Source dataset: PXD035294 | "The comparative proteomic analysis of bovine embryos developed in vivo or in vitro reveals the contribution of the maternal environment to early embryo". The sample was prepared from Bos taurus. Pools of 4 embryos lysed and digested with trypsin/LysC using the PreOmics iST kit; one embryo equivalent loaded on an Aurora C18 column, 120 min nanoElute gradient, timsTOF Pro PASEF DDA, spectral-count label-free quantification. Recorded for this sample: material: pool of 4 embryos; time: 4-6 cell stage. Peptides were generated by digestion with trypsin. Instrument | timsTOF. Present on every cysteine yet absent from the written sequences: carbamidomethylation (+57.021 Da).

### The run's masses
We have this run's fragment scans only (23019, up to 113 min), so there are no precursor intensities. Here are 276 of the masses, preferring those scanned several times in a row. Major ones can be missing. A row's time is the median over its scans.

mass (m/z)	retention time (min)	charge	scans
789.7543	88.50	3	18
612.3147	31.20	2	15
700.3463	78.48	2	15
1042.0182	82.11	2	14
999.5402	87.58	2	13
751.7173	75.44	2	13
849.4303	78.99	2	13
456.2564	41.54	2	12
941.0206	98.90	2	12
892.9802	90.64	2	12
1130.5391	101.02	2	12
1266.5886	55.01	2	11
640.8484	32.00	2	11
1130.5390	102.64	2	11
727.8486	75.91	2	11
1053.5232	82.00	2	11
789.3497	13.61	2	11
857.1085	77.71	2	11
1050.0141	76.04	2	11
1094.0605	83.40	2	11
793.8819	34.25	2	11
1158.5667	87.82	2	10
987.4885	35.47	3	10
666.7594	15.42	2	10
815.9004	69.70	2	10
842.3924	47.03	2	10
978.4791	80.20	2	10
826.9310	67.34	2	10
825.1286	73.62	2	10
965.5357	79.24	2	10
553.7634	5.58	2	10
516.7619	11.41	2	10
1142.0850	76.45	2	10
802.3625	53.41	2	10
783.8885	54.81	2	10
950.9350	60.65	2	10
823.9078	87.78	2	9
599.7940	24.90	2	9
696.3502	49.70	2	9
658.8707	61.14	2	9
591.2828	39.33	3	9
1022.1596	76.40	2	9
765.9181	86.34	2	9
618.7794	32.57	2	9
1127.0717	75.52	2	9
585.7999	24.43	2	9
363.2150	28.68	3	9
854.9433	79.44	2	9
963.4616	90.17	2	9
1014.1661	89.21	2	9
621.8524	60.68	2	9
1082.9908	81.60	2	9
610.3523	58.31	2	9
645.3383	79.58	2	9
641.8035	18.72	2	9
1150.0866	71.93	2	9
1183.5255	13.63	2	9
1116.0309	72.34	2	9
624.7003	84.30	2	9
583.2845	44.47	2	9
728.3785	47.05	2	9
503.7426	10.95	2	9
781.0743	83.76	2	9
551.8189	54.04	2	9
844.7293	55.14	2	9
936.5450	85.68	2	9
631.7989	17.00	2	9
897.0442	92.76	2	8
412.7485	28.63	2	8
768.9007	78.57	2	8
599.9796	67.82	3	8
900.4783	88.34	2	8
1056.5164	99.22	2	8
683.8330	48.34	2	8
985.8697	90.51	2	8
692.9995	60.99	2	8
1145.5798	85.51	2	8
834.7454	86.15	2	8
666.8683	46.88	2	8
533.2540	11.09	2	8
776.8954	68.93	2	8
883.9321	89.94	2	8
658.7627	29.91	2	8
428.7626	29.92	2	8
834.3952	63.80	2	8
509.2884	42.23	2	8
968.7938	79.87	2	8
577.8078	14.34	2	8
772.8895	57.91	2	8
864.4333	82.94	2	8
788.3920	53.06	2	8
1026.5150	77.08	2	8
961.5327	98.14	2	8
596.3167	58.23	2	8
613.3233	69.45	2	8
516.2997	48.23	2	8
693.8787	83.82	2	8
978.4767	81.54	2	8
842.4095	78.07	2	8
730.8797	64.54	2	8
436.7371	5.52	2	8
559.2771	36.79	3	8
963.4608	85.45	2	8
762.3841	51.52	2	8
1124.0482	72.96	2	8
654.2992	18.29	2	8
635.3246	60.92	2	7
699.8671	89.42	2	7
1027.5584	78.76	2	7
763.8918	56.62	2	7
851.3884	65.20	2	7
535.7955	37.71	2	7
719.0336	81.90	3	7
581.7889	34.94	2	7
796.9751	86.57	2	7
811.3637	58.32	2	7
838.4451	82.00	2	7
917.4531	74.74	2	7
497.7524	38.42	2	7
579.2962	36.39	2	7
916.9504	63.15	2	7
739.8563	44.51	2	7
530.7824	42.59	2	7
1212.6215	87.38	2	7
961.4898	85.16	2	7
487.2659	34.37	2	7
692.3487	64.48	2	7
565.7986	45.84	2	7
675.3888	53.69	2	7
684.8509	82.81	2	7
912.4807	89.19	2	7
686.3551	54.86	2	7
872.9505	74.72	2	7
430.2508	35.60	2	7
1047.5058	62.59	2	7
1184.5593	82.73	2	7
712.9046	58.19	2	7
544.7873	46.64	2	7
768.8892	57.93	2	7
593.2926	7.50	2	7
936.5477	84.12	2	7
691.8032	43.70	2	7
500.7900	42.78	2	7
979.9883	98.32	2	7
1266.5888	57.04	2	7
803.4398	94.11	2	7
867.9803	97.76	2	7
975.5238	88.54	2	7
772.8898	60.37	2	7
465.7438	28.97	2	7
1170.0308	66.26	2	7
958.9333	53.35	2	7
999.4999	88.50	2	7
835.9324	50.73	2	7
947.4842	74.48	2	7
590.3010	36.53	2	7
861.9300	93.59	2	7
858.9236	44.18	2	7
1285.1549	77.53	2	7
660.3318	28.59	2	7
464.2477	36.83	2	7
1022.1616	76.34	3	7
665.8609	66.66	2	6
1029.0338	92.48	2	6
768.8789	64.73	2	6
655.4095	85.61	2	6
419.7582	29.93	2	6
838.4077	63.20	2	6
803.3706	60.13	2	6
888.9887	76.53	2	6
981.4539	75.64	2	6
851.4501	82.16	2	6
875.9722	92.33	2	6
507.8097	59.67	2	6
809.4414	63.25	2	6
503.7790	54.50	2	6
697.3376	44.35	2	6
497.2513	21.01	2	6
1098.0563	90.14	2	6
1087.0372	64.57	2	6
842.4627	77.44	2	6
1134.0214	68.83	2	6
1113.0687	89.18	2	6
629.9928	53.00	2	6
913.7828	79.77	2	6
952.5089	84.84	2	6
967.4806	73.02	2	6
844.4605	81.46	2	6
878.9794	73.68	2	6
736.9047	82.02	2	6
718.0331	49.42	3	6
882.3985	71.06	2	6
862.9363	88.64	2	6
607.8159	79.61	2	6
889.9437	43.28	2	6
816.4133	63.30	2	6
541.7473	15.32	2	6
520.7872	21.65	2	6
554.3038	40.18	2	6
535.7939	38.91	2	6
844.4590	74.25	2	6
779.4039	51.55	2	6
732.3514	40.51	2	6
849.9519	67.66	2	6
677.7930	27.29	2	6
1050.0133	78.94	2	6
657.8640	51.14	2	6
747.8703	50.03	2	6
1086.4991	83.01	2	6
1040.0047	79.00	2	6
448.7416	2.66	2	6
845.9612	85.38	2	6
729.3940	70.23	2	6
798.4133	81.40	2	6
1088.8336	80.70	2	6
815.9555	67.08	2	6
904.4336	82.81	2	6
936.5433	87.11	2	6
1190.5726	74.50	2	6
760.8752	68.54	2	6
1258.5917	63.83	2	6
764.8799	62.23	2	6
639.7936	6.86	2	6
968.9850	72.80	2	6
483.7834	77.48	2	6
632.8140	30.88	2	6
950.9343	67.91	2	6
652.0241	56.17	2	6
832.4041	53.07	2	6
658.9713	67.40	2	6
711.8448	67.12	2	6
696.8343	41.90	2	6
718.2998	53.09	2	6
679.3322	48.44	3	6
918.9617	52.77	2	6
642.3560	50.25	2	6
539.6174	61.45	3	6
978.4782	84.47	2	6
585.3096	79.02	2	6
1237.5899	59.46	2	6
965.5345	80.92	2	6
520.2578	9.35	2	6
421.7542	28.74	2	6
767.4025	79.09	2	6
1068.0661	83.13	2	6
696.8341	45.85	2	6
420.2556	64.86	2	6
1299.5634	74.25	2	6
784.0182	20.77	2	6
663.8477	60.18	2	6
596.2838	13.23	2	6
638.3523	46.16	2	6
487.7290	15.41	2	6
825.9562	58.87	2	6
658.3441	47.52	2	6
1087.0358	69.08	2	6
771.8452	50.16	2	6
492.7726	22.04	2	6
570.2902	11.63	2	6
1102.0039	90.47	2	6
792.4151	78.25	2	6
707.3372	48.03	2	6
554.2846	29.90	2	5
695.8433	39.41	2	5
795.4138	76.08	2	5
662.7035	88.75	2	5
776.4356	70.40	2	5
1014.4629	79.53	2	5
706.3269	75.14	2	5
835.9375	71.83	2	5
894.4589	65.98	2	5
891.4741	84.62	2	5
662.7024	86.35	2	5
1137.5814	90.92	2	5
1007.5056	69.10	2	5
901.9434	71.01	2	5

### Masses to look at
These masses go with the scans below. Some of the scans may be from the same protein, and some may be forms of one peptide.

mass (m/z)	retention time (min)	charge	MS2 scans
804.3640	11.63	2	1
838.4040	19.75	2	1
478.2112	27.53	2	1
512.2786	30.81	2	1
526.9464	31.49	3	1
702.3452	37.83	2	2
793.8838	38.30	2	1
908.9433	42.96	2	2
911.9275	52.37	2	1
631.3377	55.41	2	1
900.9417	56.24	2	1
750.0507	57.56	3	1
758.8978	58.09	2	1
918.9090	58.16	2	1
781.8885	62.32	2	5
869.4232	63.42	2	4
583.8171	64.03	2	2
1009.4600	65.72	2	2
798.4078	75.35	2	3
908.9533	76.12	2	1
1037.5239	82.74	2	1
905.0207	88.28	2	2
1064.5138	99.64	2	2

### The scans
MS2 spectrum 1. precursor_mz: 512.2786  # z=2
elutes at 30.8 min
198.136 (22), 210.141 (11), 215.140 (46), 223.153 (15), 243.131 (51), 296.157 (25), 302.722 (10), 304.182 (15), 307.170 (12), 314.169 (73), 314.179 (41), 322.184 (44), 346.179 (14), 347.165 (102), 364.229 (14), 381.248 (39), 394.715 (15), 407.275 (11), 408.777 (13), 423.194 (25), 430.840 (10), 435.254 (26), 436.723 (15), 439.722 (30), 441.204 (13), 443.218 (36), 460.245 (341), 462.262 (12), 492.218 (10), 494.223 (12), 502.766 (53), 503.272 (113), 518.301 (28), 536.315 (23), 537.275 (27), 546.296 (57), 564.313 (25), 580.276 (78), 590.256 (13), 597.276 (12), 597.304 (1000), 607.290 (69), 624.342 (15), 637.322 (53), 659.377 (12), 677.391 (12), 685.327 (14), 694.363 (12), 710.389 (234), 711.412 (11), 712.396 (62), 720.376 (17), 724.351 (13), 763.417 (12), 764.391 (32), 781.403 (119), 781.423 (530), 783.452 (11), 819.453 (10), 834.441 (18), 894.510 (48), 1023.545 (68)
Best match: EIAIHIGDR [firm, 99%]
Source protein: Cytoskeleton-associated protein 5 (CKAP5, A0AAA9T894)
Annotation:
a2	215.140
b2	243.131
b3-H2O	296.157
b3	314.169
int. AIH	322.184
y3	347.165
int. IHI	364.229
int. HIGD	423.194
y4-NH3	443.218
y4	460.245
parent-H2O^2+	503.272
a5	536.315
b5-H2O	546.296
b5	564.313
y5-NH3	580.276
y5	597.304
b6-H2O	659.377
b6	677.391
y6	710.389
y7-H2O	763.417
y7-NH3	764.391
y7	781.423
y8	894.510
parent	1023.545

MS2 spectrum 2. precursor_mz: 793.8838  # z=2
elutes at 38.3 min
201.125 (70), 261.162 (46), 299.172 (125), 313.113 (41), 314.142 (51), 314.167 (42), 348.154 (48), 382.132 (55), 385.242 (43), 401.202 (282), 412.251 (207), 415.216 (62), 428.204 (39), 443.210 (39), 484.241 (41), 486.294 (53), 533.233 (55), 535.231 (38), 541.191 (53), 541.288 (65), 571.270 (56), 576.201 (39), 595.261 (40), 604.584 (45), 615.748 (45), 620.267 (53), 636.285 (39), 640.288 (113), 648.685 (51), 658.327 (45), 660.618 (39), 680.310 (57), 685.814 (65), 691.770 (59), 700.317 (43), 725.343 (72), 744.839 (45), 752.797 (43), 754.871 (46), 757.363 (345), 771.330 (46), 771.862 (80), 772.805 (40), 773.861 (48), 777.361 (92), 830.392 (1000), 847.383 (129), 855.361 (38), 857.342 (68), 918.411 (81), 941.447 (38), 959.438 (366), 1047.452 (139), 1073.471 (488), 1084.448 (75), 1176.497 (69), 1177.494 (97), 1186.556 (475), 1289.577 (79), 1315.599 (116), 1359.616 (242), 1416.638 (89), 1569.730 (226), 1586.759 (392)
Best match: AVTELNEPLSNEDR [firm, 99%]
Source protein: 14-3-3 protein eta (YWHAH, P68509)
Annotation:
b4	401.202
y4	533.233
y5	620.267
y12-NH3^2+	700.317
b7	757.363
y7	830.392
y8-H2O	941.447
y8	959.438
y9	1073.471
y10	1186.556
y11	1315.599
y12	1416.638
parent	1586.759

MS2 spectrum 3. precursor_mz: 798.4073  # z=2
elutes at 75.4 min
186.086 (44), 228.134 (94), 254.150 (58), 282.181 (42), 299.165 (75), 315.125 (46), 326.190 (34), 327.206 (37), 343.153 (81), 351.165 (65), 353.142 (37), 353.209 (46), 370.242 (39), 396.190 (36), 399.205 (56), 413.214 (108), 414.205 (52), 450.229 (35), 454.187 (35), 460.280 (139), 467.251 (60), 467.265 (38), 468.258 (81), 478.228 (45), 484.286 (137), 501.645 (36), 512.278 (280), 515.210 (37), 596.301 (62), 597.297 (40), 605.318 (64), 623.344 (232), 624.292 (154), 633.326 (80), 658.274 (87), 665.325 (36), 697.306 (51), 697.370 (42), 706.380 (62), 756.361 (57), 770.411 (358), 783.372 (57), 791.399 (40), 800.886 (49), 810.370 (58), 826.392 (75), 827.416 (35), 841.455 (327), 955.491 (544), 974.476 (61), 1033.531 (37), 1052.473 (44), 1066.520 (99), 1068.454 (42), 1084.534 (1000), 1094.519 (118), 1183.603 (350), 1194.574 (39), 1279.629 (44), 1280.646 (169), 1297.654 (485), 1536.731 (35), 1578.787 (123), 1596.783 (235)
Best match: ANINVENAFYTLAR [firm, 99%]
Source protein: Ras-related protein Rab-8A (RAB8A, A4FV54)
Annotation:
b2	186.086
int. NI	228.134
b3	299.165
int. ENA	315.125
b4-NH3	396.190
b4	413.214
y4	460.280
a5	484.286
b5	512.278
y5	623.344
b6-NH3	624.292
y12-NH3^2+	697.370
y6	770.411
b8	826.392
y7	841.455
y8	955.491
y9-H2O	1066.520
y9	1084.534
y10	1183.603
y11-H2O	1279.629
y11	1297.654

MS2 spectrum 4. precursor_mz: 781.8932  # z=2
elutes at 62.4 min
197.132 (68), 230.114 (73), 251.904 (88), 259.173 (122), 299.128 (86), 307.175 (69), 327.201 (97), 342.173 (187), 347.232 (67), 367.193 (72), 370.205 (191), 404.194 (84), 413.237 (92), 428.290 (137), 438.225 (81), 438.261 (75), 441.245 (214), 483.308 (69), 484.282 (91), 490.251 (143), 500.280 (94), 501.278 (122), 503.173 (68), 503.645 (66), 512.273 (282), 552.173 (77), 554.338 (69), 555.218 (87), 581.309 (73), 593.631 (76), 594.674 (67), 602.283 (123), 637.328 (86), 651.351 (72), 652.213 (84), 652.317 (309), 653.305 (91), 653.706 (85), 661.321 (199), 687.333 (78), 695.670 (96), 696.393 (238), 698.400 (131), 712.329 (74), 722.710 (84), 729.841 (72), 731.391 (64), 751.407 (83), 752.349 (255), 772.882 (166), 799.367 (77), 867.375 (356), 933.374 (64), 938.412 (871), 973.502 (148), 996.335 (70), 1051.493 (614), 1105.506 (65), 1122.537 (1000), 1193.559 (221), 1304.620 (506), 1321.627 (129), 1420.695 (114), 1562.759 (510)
Best match: AAVQAALADDFDTVR [firm, 99%]
Source protein: Cysteine--tRNA ligase, mitochondrial (CARS2, Q2KIF8)
Annotation:
int. AALA	327.201
b4	370.205
b5	441.245
a6	484.282
y4	490.251
b6	512.273
y5	637.328
y12-H2O^2+	652.317
y12^2+	661.321
b8	696.393
y6	752.349
parent-H2O^2+	772.882
y7	867.375
y8	938.412
y9	1051.493
y10-NH3	1105.506
y10	1122.537
y11	1193.559
y12-NH3	1304.620
y12	1321.627
y13	1420.695
parent	1562.759

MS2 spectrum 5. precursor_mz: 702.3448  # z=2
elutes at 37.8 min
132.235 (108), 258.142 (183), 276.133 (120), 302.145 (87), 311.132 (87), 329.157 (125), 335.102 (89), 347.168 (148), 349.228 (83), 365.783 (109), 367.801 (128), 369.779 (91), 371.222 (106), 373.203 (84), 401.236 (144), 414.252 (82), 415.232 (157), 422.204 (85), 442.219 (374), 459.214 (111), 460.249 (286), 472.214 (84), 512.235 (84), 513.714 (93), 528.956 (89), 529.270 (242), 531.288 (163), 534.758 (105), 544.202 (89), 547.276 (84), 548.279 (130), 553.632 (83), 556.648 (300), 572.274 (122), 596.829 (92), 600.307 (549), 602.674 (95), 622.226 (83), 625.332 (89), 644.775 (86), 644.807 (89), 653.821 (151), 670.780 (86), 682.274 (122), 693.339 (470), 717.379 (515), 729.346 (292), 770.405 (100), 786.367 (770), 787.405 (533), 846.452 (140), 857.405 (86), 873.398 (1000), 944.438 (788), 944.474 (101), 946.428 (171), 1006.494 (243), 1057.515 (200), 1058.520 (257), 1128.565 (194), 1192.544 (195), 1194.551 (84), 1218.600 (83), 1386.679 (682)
Best match: QFALASGEAPGEAR [firm, 99%]
Source protein: Cysteine--tRNA ligase, mitochondrial (CARS2, Q2KIF8)
Annotation:
b2	276.133
b3-H2O	329.157
b3	347.168
b4	460.249
y5-NH3	512.235
y5	529.270
b5	531.288
y6	600.307
parent-H2O^2+	693.339
y7	729.346
y8	786.367
b9-H2O	857.405
y9	873.398
y10	944.438
y11	1057.515
y11 isotope	1058.520
y12	1128.565

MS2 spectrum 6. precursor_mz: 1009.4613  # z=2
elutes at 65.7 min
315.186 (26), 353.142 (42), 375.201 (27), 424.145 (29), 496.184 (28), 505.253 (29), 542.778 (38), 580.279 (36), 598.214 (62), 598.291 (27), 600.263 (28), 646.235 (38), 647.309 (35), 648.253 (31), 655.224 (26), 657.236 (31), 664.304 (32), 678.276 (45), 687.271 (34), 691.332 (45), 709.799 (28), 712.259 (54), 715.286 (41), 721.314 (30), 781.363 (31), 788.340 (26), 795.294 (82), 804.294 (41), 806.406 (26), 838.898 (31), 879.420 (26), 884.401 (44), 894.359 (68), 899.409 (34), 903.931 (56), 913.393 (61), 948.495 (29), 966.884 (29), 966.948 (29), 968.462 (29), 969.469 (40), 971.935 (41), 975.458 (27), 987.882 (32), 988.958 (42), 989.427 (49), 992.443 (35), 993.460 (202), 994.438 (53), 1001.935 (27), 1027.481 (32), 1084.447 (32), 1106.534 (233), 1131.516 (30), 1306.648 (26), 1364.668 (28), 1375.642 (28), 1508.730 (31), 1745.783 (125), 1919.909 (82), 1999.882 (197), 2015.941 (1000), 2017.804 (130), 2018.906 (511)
Best match: SFM(ox)ESGGTVLSTNWSDVGK [good, 90%]
Source protein: Protein SGT1 homolog (SUGT1, Q2KIK0)
Annotation:
y5	505.253
b5	598.214
b7-CH4SO	648.253
b6	655.224
y6	691.332
b7	712.259
y7-NH3	788.340
b8-H2O	795.294
b9-H2O	894.359
y9-H2O	975.458
y9	993.460
y10	1106.534
y12	1306.648

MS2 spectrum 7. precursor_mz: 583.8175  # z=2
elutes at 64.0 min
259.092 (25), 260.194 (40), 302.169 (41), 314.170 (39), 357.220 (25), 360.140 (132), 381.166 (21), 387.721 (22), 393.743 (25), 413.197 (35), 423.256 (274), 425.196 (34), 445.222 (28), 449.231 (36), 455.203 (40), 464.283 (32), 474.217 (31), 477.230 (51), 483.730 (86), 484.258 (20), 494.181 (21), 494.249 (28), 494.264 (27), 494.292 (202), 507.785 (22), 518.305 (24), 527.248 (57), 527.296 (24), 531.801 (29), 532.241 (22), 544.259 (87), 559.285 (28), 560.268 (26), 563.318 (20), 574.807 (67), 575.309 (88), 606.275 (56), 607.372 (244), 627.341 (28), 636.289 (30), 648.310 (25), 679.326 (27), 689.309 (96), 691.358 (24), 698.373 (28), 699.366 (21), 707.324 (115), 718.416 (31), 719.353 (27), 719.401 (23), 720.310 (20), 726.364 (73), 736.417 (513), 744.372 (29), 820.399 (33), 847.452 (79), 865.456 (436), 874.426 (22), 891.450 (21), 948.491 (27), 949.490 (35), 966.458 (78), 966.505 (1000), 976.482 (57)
Best match: SLVMELRYR [good, 85%] / none of these [speculative, 15%]
Source protein: Dynein axonemal heavy chain 10 (DNAH10, A0A3Q1LNB4)
Annotation:
y3	494.292
y8-NH3^2+	531.801
b5	560.268
parent-H2O^2+	574.807
parent-NH3^2+	575.309
y4	607.372
y5-H2O	718.416
y5-NH3	719.401
y5	736.417
y7-H2O	948.491
y7-NH3	949.490
y7	966.505

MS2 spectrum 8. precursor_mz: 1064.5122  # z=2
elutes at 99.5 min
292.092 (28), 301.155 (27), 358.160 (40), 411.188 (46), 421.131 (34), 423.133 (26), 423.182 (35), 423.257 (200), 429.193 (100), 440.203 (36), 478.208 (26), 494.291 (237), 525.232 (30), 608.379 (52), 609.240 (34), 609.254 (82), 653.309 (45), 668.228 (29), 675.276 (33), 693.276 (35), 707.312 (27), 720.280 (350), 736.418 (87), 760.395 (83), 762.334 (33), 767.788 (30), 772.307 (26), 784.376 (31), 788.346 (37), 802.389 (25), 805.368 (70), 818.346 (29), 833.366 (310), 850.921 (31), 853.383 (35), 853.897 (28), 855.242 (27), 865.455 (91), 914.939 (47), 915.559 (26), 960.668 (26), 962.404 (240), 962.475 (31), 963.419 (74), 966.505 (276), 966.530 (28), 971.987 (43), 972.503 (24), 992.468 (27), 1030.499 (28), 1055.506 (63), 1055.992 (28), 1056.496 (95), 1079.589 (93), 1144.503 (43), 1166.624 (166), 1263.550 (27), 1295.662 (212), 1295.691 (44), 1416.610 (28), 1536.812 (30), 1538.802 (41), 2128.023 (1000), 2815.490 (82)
Best match: SDLEM(ox)QIESLTEELAYLK [firm, 99%]
Source protein: Keratin 24 (KRT24, F1MFW9) (or a close relative)
Annotation:
int. DLE	358.160
y3	423.257
y4	494.291
b6	720.280
y6	736.418
y13-NH3^2+	760.395
a7	805.368
b7	833.366
y7	865.455
b8	962.404
y8	966.505
parent-H2O^2+	1055.506
parent-NH3^2+	1055.992
y9	1079.589
b10-H2O	1144.503
y10	1166.624
y11	1295.662
y13	1536.812
parent	2128.023

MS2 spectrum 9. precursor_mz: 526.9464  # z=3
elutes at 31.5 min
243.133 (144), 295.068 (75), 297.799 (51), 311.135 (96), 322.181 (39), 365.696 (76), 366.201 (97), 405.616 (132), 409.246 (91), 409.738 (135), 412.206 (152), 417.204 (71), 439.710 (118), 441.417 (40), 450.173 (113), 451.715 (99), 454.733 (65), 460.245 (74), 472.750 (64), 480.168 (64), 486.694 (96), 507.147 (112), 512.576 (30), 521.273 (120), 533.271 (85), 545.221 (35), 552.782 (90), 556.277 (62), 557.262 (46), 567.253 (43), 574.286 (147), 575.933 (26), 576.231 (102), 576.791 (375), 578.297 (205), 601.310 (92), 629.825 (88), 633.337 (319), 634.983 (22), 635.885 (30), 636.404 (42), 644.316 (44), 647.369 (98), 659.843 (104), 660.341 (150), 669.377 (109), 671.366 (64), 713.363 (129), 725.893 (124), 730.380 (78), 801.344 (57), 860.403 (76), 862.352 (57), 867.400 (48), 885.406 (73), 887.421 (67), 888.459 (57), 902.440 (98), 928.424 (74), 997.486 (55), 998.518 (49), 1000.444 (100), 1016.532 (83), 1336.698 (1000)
Compared with scan 1, this peptide measures about 555.27 Da heavier. Shared peaks include scan 1's b2. Moved by the same mass: scan 1's y3 to 902.440 (y8 here), y7 to 1336.698 (y12 here).
Best match: EIAIHIGDRDNAVR [good, 90%]
Source protein: Cytoskeleton-associated protein 5 (CKAP5, A0AAA9T894)
Annotation:
b2	243.133
y6^2+	365.696
b4-H2O	409.246
y8^2+	451.715
parent-NH3^3+	521.273
y5-H2O	556.277
y5-NH3	557.262
y5	574.286
y10^2+	576.791
y11^2+	633.337
b12-H2O^2+	644.316
y12-H2O^2+	659.843
y12-NH3^2+	660.341
y6-NH3	713.363
y6	730.380
y8-NH3	885.406
y8	902.440
y9-NH3	998.518
y12	1336.698

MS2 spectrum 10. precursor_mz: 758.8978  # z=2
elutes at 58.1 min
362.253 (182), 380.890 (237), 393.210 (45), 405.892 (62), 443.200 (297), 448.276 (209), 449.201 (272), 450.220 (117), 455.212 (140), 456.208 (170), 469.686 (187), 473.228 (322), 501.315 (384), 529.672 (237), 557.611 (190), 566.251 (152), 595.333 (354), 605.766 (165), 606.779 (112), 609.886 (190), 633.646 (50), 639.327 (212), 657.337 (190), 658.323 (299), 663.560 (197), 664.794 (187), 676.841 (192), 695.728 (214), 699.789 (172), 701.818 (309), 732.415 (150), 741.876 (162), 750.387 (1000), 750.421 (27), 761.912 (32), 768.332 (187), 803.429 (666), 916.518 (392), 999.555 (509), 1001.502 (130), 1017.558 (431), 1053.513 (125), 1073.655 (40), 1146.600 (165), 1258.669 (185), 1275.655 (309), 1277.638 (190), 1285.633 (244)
Best match: QIEETLAHFSLTK [firm, 99%]
Source protein: hexokinase (HK1, A0A3Q1M0F0)
Annotation:
y7-H2O^2+	393.210
int. AHFS	443.200
y4	448.276
y5	595.333
b12-H2O^2+	676.841
y6	732.415
parent-NH3^2+	750.387
y7	803.429
y8	916.518
y9-H2O	999.555
y9	1017.558
y10	1146.600
y11	1275.655

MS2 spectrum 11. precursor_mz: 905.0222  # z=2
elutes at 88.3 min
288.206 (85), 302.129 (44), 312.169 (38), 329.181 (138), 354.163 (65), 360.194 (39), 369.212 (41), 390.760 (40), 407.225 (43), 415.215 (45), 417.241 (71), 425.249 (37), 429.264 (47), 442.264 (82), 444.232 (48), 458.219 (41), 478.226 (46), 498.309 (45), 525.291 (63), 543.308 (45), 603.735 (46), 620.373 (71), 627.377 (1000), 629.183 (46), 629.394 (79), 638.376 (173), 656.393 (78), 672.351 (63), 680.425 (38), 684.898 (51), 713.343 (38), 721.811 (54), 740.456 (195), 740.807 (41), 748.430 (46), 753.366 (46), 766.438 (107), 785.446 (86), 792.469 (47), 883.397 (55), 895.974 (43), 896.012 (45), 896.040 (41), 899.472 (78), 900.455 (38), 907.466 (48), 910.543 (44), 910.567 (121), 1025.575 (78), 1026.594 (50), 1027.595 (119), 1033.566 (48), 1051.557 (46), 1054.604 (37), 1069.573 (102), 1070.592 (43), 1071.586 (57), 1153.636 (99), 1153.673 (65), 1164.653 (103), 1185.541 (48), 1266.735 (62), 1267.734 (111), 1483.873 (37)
Best match: VQTLTLQDGLIPLEIR [firm, 99%]
Source protein: Methanethiol oxidase (SELENBP1, Q2KJ32)
Annotation:
y2	288.206
b3	329.181
y3	417.241
int. TLTL	429.264
b4	442.264
int. TLQD	458.219
b5-H2O	525.291
b5	543.308
y5	627.377
b6-H2O	638.376
b6	656.393
y6	740.456
b7-H2O	766.438
parent-H2O^2+	896.012
b8	899.472
y8	910.567
y9	1025.575
b10-H2O	1051.557
b10	1069.573
y10	1153.673
b11-H2O	1164.653
y11	1266.735

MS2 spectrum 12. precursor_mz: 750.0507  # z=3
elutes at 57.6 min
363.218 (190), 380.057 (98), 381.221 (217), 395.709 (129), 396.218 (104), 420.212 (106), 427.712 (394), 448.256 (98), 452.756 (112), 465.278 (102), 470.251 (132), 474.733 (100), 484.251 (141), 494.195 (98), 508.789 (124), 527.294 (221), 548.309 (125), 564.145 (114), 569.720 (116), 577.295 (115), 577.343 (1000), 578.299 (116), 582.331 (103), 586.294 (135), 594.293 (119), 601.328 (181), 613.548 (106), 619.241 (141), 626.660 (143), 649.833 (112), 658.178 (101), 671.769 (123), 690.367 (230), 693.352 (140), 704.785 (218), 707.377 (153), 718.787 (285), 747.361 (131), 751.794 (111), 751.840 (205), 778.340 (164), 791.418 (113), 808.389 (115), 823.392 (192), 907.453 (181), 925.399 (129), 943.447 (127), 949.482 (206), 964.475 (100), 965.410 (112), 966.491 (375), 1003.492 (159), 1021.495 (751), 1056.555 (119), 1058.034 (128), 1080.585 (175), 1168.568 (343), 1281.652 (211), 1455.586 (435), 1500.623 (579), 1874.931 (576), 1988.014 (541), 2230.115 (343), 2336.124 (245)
Best match: M(ox)LINQHTLLFGGDTNPVHPK [firm, 99%]
Source protein: Protein-serine/threonine kinase (PDK3, A6QLG3)
Annotation:
y3	381.221
b7^2+	427.712
int. HTLL	465.278
b8^2+	484.251
y5	577.343
y8	907.453
b8-H2O	949.482
y9	964.475
y10-H2O	1003.492
y10	1021.495
b9	1080.585
y11	1168.568
y12	1281.652
y17	1874.931
y18	1988.014

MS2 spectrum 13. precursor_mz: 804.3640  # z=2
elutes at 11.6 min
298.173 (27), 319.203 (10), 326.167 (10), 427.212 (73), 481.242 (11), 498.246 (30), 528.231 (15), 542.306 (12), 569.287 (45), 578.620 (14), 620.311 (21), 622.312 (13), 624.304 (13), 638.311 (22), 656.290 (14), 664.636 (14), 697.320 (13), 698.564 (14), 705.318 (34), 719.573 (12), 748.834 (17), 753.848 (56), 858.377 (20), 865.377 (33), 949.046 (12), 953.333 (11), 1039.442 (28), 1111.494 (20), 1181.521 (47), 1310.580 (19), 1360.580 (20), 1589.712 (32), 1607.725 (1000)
Best match: TPVEAASSDQSSEATK [firm, 99%]
Source protein: Reticulon (RTN1, E1BP30)
Annotation:
b3	298.173
y3	319.203
int. PVE	326.167
b4	427.212
b5	498.246
b6	569.287
y6	622.312
b7-H2O	638.311
y14^2+	705.318
y15^2+	753.848
b9	858.377
y8	865.377
y10	1039.442
y12	1181.521
y13	1310.580
b14	1360.580
parent	1607.725

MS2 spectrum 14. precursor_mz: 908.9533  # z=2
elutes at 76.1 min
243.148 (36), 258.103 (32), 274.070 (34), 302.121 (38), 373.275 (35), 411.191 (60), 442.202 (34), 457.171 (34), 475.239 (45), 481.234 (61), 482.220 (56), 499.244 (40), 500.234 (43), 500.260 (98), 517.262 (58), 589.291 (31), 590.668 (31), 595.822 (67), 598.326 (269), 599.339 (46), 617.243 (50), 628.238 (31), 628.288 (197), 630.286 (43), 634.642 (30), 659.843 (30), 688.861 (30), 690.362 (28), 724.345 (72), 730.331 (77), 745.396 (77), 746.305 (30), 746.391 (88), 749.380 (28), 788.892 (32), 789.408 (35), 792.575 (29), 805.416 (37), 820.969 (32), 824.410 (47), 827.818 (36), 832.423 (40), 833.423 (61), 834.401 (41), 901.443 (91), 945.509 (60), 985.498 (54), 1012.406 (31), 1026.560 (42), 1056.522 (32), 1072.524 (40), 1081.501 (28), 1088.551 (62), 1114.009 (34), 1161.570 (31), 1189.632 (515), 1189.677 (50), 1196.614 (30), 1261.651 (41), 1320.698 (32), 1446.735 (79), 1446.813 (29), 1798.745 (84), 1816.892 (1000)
Best match: GLAEQEPFLSFPSAAPR [good, 90%]
Source protein: Reticulon (RTN1, E1BP30)
Annotation:
b5-H2O	481.234
b5-NH3	482.220
b5	499.244
y6	598.326
b6	628.288
y12^2+	659.843
y7	745.396
y8	832.423
y9	945.509
b9	985.498
b10	1072.524
y11	1189.632
y13	1446.735

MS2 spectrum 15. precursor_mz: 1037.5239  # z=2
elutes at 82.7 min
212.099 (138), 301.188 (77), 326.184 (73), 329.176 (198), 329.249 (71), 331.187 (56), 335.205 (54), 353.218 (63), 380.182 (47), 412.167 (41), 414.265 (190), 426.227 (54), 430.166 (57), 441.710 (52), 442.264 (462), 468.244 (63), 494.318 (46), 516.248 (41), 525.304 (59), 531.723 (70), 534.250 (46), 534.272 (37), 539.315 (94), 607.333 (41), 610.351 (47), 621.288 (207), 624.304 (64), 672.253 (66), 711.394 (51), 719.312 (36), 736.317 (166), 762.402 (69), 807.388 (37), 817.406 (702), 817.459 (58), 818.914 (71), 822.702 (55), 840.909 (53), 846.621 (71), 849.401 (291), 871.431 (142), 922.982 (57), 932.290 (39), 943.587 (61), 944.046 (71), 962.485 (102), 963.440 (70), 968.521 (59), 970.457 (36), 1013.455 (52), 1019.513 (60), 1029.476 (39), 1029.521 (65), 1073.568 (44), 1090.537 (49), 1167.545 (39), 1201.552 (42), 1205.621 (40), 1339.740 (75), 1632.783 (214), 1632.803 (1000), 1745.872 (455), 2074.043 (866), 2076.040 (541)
Best match: ASAVLPATCIQLLDSSNWK [firm, 99%]
Source protein: Cytoskeleton-associated protein 5 (CKAP5, A0AAA9T894)
Annotation:
b3-H2O	212.099
b4	329.176
a5	414.265
b5	442.264
y4-H2O	516.248
y4	534.272
b6	539.315
b7	610.351
y5	621.288
b8	711.394
y6-NH3	719.312
y6	736.317
y7	849.401
b9	871.431
y16^2+	922.982
y8	962.485
y9	1090.537
y14	1632.803
y15	1745.872
parent	2074.043

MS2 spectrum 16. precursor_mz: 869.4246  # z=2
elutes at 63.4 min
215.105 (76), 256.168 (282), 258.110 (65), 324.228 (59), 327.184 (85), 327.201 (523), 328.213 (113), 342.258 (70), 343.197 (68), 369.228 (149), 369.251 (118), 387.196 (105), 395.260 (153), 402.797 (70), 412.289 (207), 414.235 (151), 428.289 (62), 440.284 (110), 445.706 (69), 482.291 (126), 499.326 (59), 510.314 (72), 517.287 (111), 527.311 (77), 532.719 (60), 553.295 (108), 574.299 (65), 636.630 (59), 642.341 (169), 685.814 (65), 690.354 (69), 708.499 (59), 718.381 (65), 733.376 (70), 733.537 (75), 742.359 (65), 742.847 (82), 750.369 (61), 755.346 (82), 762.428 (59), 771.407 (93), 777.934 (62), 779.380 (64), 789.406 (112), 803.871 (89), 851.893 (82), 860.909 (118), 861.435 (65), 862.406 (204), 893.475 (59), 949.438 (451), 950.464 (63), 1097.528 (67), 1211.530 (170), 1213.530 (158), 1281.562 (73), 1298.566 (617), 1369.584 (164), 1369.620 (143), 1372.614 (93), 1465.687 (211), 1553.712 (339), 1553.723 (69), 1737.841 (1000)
Best match: LAALASDFSEDTLQEK [firm, 99%]
Source protein: Nuclear pore complex protein Nup133 (NUP133, F1MM55)
Annotation:
b3	256.168
int. AALA	327.201
int. TLQ	343.197
b4	369.251
a5	412.289
b5	440.284
y4	517.287
b6	527.311
b7	642.341
y6	733.376
b8-H2O	771.407
b8	789.406
y15-H2O^2+	803.871
parent-NH3^2+	860.909
y7	862.406
y8	949.438
y10	1211.530
y11-NH3	1281.562
y11	1298.566
y12	1369.620
y13-NH3	1465.687
y14	1553.723
parent	1737.841

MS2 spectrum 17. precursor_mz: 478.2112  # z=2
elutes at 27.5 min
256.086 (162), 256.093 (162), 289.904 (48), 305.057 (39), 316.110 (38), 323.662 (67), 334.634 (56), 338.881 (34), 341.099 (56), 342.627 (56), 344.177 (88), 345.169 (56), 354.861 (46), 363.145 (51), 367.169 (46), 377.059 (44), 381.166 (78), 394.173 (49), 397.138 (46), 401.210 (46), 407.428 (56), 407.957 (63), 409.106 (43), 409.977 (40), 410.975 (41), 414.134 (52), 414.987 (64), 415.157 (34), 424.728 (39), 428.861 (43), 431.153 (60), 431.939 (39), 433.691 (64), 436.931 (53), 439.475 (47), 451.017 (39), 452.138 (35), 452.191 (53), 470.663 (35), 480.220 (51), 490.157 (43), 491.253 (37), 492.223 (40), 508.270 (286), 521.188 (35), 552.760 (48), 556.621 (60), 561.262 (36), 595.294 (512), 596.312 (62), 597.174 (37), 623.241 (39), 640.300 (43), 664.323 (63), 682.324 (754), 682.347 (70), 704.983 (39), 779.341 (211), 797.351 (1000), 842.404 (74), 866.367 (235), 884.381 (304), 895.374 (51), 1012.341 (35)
Best match: ASDSSFWR [firm, 99%]
Source protein: T-cell leukemia/lymphoma protein 1A (TCL1A, E1BB92)
Annotation:
b3-H2O	256.093
y7-H2O^2+	433.691
y4	595.294
y5	682.324
y6-H2O	779.341
y6	797.351
y7-H2O	866.367
y7	884.381

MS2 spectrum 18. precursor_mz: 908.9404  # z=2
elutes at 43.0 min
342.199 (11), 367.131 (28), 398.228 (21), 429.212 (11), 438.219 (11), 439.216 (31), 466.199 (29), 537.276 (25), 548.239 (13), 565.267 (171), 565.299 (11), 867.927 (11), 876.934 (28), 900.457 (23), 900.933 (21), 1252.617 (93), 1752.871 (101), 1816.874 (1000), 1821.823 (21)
Best match: HNDVVPTM(ox)AQGVIEYK [fair, 70%] / HNDVVPTM(ox)AQGVLEYK [speculative, 20%]
Source protein: Protein-serine/threonine kinase (PDK3, A6QLG3)
Annotation (top candidate):
int. VIE	342.199
b3	367.131
y3	439.216
b4	466.199
a5	537.276
b5-NH3	548.239
b5	565.267
parent-CH4SO^2+	876.934
y11	1252.617
parent	1816.874

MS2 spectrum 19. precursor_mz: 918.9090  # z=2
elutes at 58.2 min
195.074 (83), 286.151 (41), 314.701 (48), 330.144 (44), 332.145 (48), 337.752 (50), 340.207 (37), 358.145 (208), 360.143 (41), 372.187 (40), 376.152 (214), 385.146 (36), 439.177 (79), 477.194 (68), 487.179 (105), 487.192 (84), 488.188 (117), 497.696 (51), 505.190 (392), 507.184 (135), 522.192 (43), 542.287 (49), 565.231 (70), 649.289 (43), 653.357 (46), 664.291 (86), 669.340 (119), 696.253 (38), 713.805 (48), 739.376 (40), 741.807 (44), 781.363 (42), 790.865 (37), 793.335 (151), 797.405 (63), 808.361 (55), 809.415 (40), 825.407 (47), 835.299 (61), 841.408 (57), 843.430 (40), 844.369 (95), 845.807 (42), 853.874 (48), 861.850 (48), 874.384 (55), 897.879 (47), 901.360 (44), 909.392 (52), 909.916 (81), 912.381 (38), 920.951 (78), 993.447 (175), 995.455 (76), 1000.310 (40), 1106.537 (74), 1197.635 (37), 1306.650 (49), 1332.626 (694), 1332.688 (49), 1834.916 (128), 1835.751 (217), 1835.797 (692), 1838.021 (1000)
Best match: EM(ox)VEPELSIEVCEEK [firm, 98%]
Source protein: Cytoskeleton-associated protein 5 (CKAP5, A0AAA9T894)
Annotation:
b3-H2O	358.145
b3	376.152
b4-H2O	487.192
b4	505.190
y4	565.231
y5	664.291
int. PELSIE	669.340
y6	793.335
b7	844.369
parent-H2O^2+	909.916
y8	993.447
y9	1106.537
y11	1332.626

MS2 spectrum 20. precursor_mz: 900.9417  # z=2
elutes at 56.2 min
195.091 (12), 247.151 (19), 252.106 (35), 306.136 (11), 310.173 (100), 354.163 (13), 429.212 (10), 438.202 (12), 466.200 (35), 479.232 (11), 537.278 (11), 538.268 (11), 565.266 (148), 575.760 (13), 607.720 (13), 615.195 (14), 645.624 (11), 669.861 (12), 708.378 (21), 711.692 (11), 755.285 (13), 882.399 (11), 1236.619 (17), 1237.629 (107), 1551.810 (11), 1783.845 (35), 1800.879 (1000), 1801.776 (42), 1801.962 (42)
Best match: HNDVVPTMAQGVIEYK [fair, 70%] / HNDVVPTMAQGVLEYK [speculative, 20%]
Source protein: Protein-serine/threonine kinase (PDK3, A6QLG3)
Annotation (top candidate):
b2	252.106
y2	310.173
a4	438.202
b4	466.200
b5	565.266
b11^2+	575.760
y6	708.378
y11	1236.619
parent	1800.879

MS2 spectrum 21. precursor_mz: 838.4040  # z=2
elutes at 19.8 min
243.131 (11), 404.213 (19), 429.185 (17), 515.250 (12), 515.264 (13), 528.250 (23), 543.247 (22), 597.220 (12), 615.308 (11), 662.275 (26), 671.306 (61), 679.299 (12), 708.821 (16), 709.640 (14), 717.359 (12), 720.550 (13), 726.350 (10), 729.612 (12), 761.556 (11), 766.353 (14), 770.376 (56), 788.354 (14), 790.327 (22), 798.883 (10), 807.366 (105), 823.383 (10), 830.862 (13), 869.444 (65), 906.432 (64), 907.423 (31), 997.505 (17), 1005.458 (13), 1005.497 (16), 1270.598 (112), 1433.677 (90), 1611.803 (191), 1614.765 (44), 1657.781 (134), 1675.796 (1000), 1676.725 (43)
Best match: LEYHQVVQQM(ox)EQK [firm, 99%]
Source protein: Nucleobindin 2 (NUCB2, F6Q8A8)
Annotation:
b2	243.131
y3	404.213
int. YHQ	429.185
int. YHQV	528.250
b4	543.247
y5-CH4SO	615.308
y5-NH3	662.275
b5	671.306
y5	679.299
y11-NH3^2+	708.821
y11^2+	717.359
b6	770.376
y6-NH3	790.327
y6	807.366
b7	869.444
y7	906.432
b8	997.505
y8	1005.497
y10	1270.598
y11	1433.677
parent	1675.796

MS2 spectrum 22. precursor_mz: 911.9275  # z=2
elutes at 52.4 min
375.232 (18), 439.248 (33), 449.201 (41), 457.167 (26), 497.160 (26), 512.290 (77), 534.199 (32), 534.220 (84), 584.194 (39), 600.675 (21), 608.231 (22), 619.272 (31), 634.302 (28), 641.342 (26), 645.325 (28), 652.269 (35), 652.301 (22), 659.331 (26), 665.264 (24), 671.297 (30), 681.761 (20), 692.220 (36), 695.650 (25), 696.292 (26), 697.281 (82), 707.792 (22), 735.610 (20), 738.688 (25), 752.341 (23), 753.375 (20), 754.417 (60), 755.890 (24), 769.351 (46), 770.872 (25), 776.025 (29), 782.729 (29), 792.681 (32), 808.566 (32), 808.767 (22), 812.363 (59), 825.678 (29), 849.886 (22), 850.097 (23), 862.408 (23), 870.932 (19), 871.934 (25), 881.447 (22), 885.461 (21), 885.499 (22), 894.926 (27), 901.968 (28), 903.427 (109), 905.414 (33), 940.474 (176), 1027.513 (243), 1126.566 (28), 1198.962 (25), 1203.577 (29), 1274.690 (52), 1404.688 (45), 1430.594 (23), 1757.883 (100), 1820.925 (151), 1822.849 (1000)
Best match: ISM(ox)ADYVSGELEHVTR [firm, 99%]
Source protein: ATP-dependent 6-phosphofructokinase, liver type (PFKL, A1A4J1)
Annotation:
y3	375.232
int. ADYV	449.201
y4	512.290
b5	534.220
y5	641.342
y11^2+	645.325
b6	697.281
y6	754.417
parent-NH3^2+	903.427
y8	940.474
y9	1027.513
y10	1126.566
y12	1404.688
parent	1822.849

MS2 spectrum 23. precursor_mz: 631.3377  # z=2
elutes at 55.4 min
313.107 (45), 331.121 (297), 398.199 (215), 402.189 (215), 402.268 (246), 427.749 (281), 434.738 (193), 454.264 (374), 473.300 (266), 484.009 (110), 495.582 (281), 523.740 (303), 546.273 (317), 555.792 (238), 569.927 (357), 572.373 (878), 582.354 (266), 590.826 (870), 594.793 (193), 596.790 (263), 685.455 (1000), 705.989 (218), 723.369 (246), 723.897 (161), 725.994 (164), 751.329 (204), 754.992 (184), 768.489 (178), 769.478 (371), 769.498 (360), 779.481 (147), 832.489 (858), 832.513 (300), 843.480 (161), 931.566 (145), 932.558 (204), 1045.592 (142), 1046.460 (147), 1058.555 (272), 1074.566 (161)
Best match: DTNVM(ox)LVALAAK [firm, 99%]
Source protein: Cytoskeleton-associated protein 5 (CKAP5, A0AAA9T894)
Annotation:
b3-H2O	313.107
b3	331.121
y4	402.268
y5	473.300
y6	572.373
y7	685.455
y8-CH4SO	768.489
y8	832.489
y9	931.566
y10	1045.592

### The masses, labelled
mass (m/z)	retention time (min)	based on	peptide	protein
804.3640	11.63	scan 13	TPVEAASSDQSSEATK	RTN1
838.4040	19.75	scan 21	LEYHQVVQQM(ox)EQK	NUCB2
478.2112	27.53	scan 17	ASDSSFWR	TCL1A
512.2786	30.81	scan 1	EIAIHIGDR	CKAP5
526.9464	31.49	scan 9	EIAIHIGDRDNAVR	CKAP5
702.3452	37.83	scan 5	QFALASGEAPGEAR	CARS2
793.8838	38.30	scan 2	AVTELNEPLSNEDR	YWHAH
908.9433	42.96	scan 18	HNDVVPTM(ox)AQGVIEYK (I or L uncertain)	PDK3
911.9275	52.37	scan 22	ISM(ox)ADYVSGELEHVTR	PFKL
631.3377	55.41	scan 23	DTNVM(ox)LVALAAK	CKAP5
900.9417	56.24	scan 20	HNDVVPTMAQGVIEYK (I or L uncertain)	PDK3
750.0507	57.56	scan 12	M(ox)LINQHTLLFGGDTNPVHPK	PDK3
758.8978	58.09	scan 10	QIEETLAHFSLTK	HK1
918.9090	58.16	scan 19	EM(ox)VEPELSIEVCEEK	CKAP5
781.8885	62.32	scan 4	AAVQAALADDFDTVR	CARS2
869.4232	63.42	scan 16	LAALASDFSEDTLQEK	NUP133
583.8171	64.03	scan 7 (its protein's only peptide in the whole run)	SLVMELRYR	DNAH10 (rests on one peptide)
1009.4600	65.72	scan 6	SFM(ox)ESGGTVLSTNWSDVGK	SUGT1
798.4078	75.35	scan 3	ANINVENAFYTLAR	RAB8A
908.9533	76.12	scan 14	GLAEQEPFLSFPSAAPR	RTN1
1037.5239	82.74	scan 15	ASAVLPATCIQLLDSSNWK	CKAP5
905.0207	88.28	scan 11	VQTLTLQDGLIPLEIR	SELENBP1
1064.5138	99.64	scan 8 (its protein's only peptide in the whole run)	SDLEM(ox)QIESLTEELAYLK	KRT24 (or a close relative) (rests on one peptide)

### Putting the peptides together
- Scans 1, 9, 15, 19 and 23: 5 peptides of Cytoskeleton-associated protein 5 (CKAP5, A0AAA9T894). These scans cover residues 331-342, 581-614 and 1370-1383 of its 2031 residues.
- Scans 4 and 5: 2 peptides of Cysteine--tRNA ligase, mitochondrial (CARS2, Q2KIF8). These scans cover residues 396-410 and 491-504 of its 555 residues.
- Scans 12, 18 and 20: 2 peptides of Protein-serine/threonine kinase (PDK3, A6QLG3). These scans cover residues 119-134 and 163-182 of its 415 residues.
- Scans 13 and 14: 2 peptides of Reticulon (RTN1, E1BP30). These scans cover residues 515-531 and 553-568 of its 776 residues.